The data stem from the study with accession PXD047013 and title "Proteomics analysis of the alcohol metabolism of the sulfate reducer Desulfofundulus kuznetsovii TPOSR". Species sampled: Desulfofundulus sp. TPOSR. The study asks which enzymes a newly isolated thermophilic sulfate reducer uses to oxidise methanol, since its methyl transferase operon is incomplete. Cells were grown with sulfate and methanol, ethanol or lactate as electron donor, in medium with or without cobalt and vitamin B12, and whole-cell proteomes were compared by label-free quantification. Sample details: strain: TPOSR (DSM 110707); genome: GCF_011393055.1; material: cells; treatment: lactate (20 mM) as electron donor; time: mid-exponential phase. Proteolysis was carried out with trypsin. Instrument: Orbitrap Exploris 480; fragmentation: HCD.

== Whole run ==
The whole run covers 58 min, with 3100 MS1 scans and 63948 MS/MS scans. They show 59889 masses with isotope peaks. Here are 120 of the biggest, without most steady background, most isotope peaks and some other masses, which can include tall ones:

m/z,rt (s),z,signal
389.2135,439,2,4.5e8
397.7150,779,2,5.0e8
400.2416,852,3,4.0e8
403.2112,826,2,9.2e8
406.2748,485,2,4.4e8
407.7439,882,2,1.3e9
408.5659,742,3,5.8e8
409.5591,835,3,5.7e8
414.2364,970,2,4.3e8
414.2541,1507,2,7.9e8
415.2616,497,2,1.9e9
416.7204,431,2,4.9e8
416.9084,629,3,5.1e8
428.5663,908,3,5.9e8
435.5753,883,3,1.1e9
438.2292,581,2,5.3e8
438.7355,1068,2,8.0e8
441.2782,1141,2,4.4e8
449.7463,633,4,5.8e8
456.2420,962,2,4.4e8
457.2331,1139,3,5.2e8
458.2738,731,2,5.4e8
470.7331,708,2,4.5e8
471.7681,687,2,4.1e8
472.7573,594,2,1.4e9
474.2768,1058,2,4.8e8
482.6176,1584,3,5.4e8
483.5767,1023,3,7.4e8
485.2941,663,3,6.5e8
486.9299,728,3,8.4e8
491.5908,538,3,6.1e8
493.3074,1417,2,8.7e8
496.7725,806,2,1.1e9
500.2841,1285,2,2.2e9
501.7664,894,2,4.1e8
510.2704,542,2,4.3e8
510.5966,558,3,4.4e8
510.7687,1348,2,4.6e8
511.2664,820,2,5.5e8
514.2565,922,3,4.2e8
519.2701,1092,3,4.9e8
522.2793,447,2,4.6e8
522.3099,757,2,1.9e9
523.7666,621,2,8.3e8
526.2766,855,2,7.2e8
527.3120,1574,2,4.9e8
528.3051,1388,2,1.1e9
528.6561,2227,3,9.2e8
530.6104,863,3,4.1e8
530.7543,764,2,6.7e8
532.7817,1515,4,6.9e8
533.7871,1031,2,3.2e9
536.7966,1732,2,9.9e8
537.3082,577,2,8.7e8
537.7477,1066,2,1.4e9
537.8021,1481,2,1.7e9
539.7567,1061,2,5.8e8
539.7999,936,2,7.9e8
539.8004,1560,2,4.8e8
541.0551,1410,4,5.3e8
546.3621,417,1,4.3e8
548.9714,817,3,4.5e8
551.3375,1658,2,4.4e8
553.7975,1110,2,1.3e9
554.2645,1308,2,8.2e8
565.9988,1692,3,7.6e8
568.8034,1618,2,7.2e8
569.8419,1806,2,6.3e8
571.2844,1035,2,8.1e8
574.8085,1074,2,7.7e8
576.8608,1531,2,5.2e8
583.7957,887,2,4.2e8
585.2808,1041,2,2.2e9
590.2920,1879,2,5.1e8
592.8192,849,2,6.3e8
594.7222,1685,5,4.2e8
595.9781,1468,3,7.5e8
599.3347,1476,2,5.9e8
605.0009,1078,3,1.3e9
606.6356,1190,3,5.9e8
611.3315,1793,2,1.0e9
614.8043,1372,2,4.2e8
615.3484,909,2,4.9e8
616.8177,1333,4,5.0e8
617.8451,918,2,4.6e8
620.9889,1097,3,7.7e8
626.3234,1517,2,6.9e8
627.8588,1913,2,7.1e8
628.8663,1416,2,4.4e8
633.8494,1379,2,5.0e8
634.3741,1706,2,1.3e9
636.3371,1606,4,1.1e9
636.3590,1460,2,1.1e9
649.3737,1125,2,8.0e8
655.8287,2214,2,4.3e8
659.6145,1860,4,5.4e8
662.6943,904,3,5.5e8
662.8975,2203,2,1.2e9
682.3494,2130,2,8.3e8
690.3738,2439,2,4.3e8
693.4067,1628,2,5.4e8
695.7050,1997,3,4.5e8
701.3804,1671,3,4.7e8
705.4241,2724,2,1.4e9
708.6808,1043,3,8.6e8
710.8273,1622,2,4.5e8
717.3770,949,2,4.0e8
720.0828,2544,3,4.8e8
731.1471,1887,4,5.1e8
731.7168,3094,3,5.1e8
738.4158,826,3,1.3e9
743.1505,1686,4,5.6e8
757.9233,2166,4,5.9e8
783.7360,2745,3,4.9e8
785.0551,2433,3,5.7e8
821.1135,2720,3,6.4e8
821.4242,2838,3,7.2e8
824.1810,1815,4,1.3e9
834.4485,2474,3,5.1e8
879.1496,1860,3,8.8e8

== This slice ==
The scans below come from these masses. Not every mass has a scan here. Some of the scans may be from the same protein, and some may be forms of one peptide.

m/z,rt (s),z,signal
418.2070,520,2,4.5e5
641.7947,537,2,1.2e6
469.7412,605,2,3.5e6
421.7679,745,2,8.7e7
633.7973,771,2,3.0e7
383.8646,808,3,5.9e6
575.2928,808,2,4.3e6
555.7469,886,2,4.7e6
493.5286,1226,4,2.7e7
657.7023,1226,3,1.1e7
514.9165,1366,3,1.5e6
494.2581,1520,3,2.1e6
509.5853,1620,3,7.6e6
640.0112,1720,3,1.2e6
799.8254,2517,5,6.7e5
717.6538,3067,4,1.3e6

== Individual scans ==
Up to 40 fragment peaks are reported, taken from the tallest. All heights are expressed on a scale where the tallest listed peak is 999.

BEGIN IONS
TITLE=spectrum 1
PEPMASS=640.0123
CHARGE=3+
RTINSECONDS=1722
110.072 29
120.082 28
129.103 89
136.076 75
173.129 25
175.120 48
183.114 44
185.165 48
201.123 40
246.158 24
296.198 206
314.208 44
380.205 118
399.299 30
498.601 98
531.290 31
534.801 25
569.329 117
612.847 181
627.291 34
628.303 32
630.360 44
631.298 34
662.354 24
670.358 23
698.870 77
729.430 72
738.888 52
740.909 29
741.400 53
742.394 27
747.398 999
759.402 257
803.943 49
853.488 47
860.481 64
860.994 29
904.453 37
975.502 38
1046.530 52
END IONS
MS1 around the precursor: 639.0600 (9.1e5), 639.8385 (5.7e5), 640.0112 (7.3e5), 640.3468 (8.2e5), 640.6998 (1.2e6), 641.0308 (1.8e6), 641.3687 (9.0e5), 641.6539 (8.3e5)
Peptide candidates: not identified

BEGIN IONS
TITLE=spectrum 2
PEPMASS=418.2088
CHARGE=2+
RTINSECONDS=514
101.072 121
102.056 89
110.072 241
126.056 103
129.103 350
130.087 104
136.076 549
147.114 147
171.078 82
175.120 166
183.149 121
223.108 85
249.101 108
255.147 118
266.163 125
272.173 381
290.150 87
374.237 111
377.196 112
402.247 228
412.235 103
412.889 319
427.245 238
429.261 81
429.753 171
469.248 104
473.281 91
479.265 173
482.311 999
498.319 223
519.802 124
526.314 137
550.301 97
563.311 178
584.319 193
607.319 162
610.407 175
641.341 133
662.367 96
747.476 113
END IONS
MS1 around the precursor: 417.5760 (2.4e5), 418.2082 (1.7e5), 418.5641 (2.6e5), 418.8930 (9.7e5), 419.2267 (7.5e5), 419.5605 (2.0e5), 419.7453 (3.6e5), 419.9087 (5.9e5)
Peptide candidates:
1. GGNGAGQFK 90%
From: Stage 0 sporulation protein A homolog (SAMN02745219_00214, A0A1M6ANN2, Desulfofundulus thermosubterraneus)
Ion assignments:
129.103 → y1-18
479.265 → y4
607.319 → y6
147.114 → y1
101.072 → Q immonium
130.087 → y1-17
550.301 → y5

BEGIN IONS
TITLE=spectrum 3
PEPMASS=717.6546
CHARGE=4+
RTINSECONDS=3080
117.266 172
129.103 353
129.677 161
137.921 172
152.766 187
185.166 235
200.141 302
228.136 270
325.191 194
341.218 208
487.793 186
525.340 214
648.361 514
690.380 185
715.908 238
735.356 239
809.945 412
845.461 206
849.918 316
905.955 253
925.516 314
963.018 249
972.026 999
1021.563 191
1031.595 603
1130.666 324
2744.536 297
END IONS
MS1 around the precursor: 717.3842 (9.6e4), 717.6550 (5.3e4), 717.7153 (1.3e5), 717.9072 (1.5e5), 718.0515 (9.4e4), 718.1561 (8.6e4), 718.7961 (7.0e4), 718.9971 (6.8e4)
Peptide candidates:
1. VIAGLAATEVPGVAGMSGGVVGGIVEMLGKK 90%
From: Uncharacterized conserved protein YloU, alkaline shock protein (Asp23) family (SAMN02745219_01777, A0A1M6GLP0, Desulfofundulus thermosubterraneus)
Ion assignments:
972.026 → y21^2+
1031.595 → y10
648.361 → y21^3+
809.945 → y17^2+
129.103 → y1-18
1130.666 → y11
228.136 → internal-GVA
963.018 → y21-18^2+
715.908 → y15^2+
185.166 → a2
525.340 → b6
341.218 → b4
845.461 → y18^2+
1021.563 → y22^2+
487.793 → y9^2+

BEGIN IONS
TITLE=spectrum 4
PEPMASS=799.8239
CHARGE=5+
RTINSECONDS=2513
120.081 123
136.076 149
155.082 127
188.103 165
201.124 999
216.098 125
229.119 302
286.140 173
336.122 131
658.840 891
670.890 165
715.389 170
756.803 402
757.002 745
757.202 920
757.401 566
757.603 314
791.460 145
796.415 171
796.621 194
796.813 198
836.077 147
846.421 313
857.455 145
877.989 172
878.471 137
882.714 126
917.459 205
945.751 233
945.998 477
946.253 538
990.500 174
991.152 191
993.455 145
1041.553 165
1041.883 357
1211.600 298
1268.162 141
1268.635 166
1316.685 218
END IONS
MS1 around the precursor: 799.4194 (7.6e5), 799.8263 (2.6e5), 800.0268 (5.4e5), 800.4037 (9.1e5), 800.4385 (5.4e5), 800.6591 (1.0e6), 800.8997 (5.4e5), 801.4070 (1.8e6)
Peptide candidates: no peptide assigned

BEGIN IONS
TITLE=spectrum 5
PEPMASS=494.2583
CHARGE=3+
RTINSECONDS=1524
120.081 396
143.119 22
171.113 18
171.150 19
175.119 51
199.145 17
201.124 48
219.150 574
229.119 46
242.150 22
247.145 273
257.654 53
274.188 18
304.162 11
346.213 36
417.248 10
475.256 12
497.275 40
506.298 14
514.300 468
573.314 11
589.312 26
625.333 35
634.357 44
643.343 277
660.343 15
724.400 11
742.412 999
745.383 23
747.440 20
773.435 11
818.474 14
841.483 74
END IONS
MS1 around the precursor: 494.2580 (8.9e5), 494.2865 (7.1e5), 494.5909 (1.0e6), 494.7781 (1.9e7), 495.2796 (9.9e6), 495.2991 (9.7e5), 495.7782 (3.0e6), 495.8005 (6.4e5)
Peptide candidates:
1. RYPTAFGGELDVR 80%
From: Glycyl radical protein (GFC01_15735, A0A6N7IUB7, Desulfofundulus thermobenzoicus), if the peptide is right
Ion assignments:
120.081 → F immonium
175.119 → y1
589.312 → b5
745.383 → y7
274.188 → y2
Probable second peptide in the scan: GLAIGAPYVK, charge 2, m/z 494.80; its peaks: b2 171.113, b3 242.150, y4 506.298, y6 634.357, y7 747.440, y8 818.474

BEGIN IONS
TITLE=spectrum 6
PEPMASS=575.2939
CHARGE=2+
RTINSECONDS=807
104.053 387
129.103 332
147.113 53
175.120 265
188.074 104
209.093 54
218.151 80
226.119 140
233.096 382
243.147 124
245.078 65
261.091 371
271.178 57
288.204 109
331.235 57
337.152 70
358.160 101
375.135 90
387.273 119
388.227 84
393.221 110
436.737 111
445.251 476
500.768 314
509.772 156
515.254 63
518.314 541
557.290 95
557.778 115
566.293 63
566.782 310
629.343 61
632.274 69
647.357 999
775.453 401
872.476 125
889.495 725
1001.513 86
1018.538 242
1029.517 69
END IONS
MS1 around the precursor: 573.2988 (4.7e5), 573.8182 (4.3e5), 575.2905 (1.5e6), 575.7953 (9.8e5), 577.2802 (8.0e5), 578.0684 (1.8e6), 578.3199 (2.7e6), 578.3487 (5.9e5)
Peptide candidates:
1. MENKEMVIR 99%
From: Uncharacterized conserved protein YloU, alkaline shock protein (Asp23) family (SAMN02745219_01777, A0A1M6GLP0, Desulfofundulus thermosubterraneus)
Ion assignments:
647.357 → y5
889.495 → y7
518.314 → y4
445.251 → y7^2+
775.453 → y6
104.053 → M immonium
233.096 → a2
261.091 → b2
500.768 → y8-18^2+
566.782 → prec-17^2+
175.120 → y1
1018.538 → y8
509.772 → y8^2+
872.476 → y7-17
243.147 → internal-NK
387.273 → y3
436.737 → y7-17^2+
288.204 → y2
375.135 → b3
1001.513 → y8-17
388.227 → y6^2+
632.274 → b5
566.293 → prec-18^2+
629.343 → y5-18
271.178 → y2-17

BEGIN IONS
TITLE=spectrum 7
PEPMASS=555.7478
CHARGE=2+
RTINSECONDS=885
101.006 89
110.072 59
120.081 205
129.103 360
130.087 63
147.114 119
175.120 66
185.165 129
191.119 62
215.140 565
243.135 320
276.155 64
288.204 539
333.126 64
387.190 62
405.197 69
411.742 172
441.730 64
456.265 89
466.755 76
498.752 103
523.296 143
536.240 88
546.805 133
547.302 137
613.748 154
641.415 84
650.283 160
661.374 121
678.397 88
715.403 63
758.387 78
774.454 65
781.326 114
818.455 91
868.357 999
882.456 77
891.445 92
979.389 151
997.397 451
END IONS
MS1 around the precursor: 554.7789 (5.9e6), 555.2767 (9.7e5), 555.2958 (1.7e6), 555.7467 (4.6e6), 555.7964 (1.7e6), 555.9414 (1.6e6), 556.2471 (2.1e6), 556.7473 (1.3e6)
Peptide candidates:
1. IESMNMEEK 99%
From: Transcription termination/antitermination protein NusG (nusG, A0A1M6LZQ8, Desulfofundulus thermosubterraneus)
Ion assignments:
868.357 → y7
215.140 → a2
997.397 → y8
129.103 → y1-18
243.135 → b2
650.283 → y5
979.389 → y8-18
147.114 → y1
781.326 → y6
536.240 → y4
405.197 → y3
333.126 → internal-SMN
276.155 → y2
130.087 → y1-17
387.190 → y3-18

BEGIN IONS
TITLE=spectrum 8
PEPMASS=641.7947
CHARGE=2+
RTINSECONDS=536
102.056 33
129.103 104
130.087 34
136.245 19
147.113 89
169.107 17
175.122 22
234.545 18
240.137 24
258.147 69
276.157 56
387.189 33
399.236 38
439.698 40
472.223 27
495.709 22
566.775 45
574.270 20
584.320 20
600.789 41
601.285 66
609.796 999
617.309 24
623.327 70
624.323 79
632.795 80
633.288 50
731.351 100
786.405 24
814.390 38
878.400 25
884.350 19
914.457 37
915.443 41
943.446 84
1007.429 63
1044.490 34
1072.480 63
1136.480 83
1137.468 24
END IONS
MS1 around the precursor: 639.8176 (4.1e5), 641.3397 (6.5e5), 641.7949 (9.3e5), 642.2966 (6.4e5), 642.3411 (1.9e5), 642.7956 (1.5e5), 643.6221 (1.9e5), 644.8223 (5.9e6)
Peptide candidates:
1. RIESMNM[Oxidation]EEK 99%
From: Transcription termination/antitermination protein NusG (nusG, A0A1M6LZQ8, Desulfofundulus thermosubterraneus)
Ion assignments:
609.796 → prec-64^2+
129.103 → y1-18
731.351 → b6
147.113 → y1
1136.480 → b9
632.795 → prec-18^2+
258.147 → y2-18
1072.480 → b9-64
1007.429 → b8
276.157 → y2
633.288 → prec-17^2+
439.698 → b7^2+
399.236 → b3
814.390 → b7-64
130.087 → y1-17
102.056 → E immonium
387.189 → y3-18
878.400 → b7
617.309 → b5
495.709 → b8-17^2+
884.350 → y7

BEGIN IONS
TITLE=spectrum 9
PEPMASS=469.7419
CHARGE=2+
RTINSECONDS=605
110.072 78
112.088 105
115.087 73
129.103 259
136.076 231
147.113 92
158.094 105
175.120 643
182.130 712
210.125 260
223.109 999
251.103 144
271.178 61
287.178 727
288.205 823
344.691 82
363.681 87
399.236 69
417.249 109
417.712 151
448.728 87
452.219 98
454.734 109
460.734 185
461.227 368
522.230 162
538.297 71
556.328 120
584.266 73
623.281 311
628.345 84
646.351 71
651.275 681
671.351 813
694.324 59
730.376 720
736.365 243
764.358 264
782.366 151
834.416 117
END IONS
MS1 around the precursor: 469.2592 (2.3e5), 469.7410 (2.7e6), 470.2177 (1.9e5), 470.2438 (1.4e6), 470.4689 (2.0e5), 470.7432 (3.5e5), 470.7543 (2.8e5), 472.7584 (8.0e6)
Peptide candidates:
1. SYDRELR 90%
From: Stage V sporulation protein D (Sporulation-specific penicillin-binding protein) (SAMN02745219_00367, A0A1M6BAJ0, Desulfofundulus thermosubterraneus)
Ion assignments:
223.109 → a2
288.205 → y2
671.351 → y5-17
287.178 → y4^2+
651.275 → b5
175.120 → y1
461.227 → prec-17^2+
623.281 → a5
764.358 → b6
736.365 → a6
136.076 → Y immonium
460.734 → prec-18^2+
522.230 → b4
417.712 → y6-17^2+
251.103 → b2
556.328 → y4-17
834.416 → y6-17
417.249 → y3
112.088 → R-17 immonium
158.094 → y1-17
344.691 → y5^2+
399.236 → y3-18
271.178 → y2-17

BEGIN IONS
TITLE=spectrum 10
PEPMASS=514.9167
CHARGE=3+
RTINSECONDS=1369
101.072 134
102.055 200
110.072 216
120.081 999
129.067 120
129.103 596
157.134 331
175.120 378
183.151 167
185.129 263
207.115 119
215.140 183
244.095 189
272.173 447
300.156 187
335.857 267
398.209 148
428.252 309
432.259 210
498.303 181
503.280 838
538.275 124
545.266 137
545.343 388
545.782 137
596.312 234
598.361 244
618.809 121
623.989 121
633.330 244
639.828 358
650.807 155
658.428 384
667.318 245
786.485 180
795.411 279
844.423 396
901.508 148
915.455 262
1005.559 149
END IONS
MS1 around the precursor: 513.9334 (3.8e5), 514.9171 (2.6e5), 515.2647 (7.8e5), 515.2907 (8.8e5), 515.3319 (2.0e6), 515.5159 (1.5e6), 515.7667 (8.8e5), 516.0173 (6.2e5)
Peptide candidates:
1. IESMNM[Oxidation]EEKIFR 40%
2. IESM[Oxidation]NMEEKIFR 20%
From: Transcription termination/antitermination protein NusG (nusG, A0A1M6LZQ8, Desulfofundulus thermosubterraneus), if the peptide is right
Ion assignments, taking the likeliest candidate:
120.081 → F immonium
175.120 → y1
102.055 → E immonium
215.140 → a2
650.807 → y10^2+
618.809 → y10-64^2+

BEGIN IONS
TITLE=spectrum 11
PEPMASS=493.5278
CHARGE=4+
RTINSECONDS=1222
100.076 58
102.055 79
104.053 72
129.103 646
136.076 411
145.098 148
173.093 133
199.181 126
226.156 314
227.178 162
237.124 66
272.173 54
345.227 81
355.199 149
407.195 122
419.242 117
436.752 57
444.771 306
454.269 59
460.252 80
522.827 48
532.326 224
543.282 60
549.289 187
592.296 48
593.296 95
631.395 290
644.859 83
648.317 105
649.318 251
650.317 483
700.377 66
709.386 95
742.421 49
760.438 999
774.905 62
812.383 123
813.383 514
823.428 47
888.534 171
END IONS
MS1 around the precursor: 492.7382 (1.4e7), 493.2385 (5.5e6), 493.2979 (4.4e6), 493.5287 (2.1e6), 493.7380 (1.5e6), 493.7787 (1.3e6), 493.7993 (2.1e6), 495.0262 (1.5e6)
Peptide candidates:
1. ILVPMEDEVEIKDGKKK 90%
From: Transcription termination/antitermination protein NusG (nusG, A0A1M6LZQ8, Desulfofundulus thermosubterraneus)
Ion assignments:
129.103 → y1-18
549.289 → y14^3+
227.178 → b2
199.181 → a2
709.386 → y12^2+
644.859 → y11^2+
102.055 → E immonium
104.053 → M immonium
700.377 → y12-18^2+
774.905 → y13^2+
522.827 → y9^2+
823.428 → y14^2+

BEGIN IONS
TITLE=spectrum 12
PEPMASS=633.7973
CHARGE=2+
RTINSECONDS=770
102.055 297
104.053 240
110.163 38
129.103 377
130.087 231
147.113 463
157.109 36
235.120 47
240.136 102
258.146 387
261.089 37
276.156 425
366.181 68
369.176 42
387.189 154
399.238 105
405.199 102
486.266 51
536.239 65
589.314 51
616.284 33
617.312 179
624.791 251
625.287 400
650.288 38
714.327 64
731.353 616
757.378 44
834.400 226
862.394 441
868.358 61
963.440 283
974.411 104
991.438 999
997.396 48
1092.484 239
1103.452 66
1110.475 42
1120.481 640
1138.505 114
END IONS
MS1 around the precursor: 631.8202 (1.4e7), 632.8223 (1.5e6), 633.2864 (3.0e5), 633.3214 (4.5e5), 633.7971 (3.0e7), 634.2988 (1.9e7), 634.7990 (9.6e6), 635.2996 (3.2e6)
Compared with scan 8, this peptide measures about 15.99 Da lighter. The peaks in common include that scan's b3, b5, b6, y1 and y2. Shifted by that mass: that scan's b7 to 862.394, b8 to 991.438, b9 to 1120.481, y7 to 868.358.
Peptide candidates:
1. RIESMNMEEK 99%
From: Transcription termination/antitermination protein NusG (nusG, A0A1M6LZQ8, Desulfofundulus thermosubterraneus)
Ion assignments:
991.438 → b8
1120.481 → b9
731.353 → b6
147.113 → y1
862.394 → b7
276.156 → y2
625.287 → prec-17^2+
258.146 → y2-18
129.103 → y1-18
102.055 → E immonium
963.440 → a8
624.791 → prec-18^2+
104.053 → M immonium
1092.484 → y9-18
130.087 → y1-17
834.400 → a7
617.312 → b5
387.189 → y3-18
399.238 → b3
974.411 → b8-17
405.199 → y3
366.181 → b6^2+
1103.452 → b9-17
536.239 → y4
714.327 → b6-17
868.358 → y7
589.314 → a5
486.266 → b4
997.396 → y8
1110.475 → y9
650.288 → y5
261.089 → internal-ME

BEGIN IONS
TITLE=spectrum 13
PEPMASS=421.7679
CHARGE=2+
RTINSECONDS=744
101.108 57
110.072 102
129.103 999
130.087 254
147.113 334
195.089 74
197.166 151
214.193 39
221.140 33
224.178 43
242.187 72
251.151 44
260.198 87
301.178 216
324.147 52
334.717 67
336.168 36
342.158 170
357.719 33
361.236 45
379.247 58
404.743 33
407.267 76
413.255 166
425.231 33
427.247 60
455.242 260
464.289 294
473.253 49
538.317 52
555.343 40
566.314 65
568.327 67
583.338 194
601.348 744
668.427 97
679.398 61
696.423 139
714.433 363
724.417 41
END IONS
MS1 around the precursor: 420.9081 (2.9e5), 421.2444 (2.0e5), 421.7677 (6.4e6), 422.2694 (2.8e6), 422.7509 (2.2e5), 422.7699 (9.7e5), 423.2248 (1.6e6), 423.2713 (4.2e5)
Peptide candidates:
1. KLMS[Dehydrated]LIR 55%
From: Glycyl radical protein (GFC01_15735, A0A6N7IUB7, Desulfofundulus thermobenzoicus), if the peptide is right
Ion assignments:
601.348 → y5
714.433 → y6
301.178 → y5^2+
583.338 → y5-18
413.255 → prec-17^2+
696.423 → y6-18
668.427 → b6
242.187 → b2
334.717 → b6^2+
101.108 → a1
224.178 → b2-18
555.343 → b5
214.193 → a2
357.719 → y6^2+

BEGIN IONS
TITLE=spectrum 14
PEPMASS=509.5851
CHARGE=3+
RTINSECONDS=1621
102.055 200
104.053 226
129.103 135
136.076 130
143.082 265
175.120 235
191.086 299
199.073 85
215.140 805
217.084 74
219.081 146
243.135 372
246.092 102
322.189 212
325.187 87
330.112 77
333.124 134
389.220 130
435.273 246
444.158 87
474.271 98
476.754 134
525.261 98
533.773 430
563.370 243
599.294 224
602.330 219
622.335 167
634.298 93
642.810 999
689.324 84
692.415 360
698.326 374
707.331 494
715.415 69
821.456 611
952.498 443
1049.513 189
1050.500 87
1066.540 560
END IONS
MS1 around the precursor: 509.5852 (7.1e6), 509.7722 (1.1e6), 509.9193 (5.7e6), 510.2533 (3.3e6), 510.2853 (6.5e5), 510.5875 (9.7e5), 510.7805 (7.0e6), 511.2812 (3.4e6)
Relative to scan 7, the neutral mass is about 416.25 Da heavier. The peaks in common include that scan's b2. Shifted by that mass: that scan's y1 to 563.370 (y4 here), y2 to 692.415 (y5 here), y3 to 821.456 (y6 here), y4 to 952.498 (y7 here), y5 to 1066.540 (y8 here).
Peptide candidates:
1. IESMNMEEKIFR 99%
From: Transcription termination/antitermination protein NusG (nusG, A0A1M6LZQ8, Desulfofundulus thermosubterraneus)
Ion assignments:
642.810 → y10^2+
215.140 → a2
821.456 → y6
1066.540 → y8
707.331 → y11^2+
952.498 → y7
533.773 → y8^2+
698.326 → y11-18^2+
243.135 → b2
692.415 → y5
191.086 → internal-SM-28
435.273 → y3
563.370 → y4
175.120 → y1
104.053 → M immonium
599.294 → y9^2+
322.189 → y2
102.055 → E immonium
1049.513 → y8-17
219.081 → internal-SM
333.124 → internal-SMN
476.754 → y7^2+
246.092 → internal-MN
525.261 → y8-17^2+
634.298 → y10-17^2+
199.073 → internal-ES-18
217.084 → internal-ES

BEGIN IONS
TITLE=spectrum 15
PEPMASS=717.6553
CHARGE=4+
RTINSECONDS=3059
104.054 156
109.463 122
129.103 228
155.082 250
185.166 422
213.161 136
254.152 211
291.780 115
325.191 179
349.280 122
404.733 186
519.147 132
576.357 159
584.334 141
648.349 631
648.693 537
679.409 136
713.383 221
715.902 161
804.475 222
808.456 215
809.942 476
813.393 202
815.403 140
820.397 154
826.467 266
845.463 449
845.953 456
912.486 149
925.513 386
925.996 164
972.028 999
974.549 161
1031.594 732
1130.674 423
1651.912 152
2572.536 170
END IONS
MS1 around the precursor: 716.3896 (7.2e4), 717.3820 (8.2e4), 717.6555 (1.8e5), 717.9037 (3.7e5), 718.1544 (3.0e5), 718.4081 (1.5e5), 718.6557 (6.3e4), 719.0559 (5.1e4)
Same precursor as scan 3 and at about the same time. Recurring here: scan 3's y10, y11, y15^2+, y17^2+, y18^2+, y21^2+ and y21^3+.
Peptide candidates:
1. VIAGLAATEVPGVAGMSGGVVGGIVEMLGKK 90%
From: Uncharacterized conserved protein YloU, alkaline shock protein (Asp23) family (SAMN02745219_01777, A0A1M6GLP0, Desulfofundulus thermosubterraneus)
Ion assignments:
972.028 → y21^2+
1031.594 → y10
648.349 → y21^3+
809.942 → y17^2+
845.463 → y18^2+
1130.674 → y11
185.166 → a2
826.467 → b9
155.082 → internal-PG
129.103 → y1-18
804.475 → y7
713.383 → prec-17^4+
808.456 → b9-18
254.152 → internal-VPG
715.902 → y15^2+
576.357 → y5
104.054 → M immonium
679.409 → b8-18
213.161 → b2

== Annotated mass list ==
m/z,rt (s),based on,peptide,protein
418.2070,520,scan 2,GGNGAGQFK,Stage 0 sporulation protein A homolog (A0A1M6ANN2)
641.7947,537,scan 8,RIESMNM[Oxidation]EEK,nusG
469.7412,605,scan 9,SYDRELR,Stage V sporulation protein D (Sporulation-specific penicillin-binding protein) (A0A1M6BAJ0)
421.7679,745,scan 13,KLMS[Dehydrated]LIR (uncertain),"Glycyl radical protein (A0A6N7IUB7), if the peptide is right"
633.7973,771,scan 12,RIESMNMEEK,nusG
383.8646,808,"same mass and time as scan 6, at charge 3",MENKEMVIR,"Uncharacterized conserved protein YloU, alkaline shock protein (Asp23) family (A0A1M6GLP0)"
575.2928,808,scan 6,MENKEMVIR,"Uncharacterized conserved protein YloU, alkaline shock protein (Asp23) family (A0A1M6GLP0)"
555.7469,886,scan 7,IESMNMEEK,nusG
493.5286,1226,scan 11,ILVPMEDEVEIKDGKKK,nusG
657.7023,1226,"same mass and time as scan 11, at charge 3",ILVPMEDEVEIKDGKKK,nusG
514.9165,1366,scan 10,IESMNM[Oxidation]EEKIFR (only a guess),"nusG, if the peptide is right"
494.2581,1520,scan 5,RYPTAFGGELDVR (uncertain),"Glycyl radical protein (A0A6N7IUB7), if the peptide is right"
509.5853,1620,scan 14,IESMNMEEKIFR,nusG
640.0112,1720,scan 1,unassigned,-
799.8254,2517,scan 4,unassigned,-
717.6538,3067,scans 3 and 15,VIAGLAATEVPGVAGMSGGVVGGIVEMLGKK,"Uncharacterized conserved protein YloU, alkaline shock protein (Asp23) family (A0A1M6GLP0)"

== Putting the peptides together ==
- Scans 3, 6 and 15: 2 peptides of Uncharacterized conserved protein YloU, alkaline shock protein (Asp23) family (SAMN02745219_01777, A0A1M6GLP0, Desulfofundulus thermosubterraneus). These scans cover residues 9-17 and 35-65 of its 141 residues.
- Scans 7, 8, 11, 12 and 14: 4 peptides of Transcription termination/antitermination protein NusG (nusG, A0A1M6LZQ8, Desulfofundulus thermosubterraneus). These scans cover residues 29-58 of its 178 residues. Scan 10 may belong here too.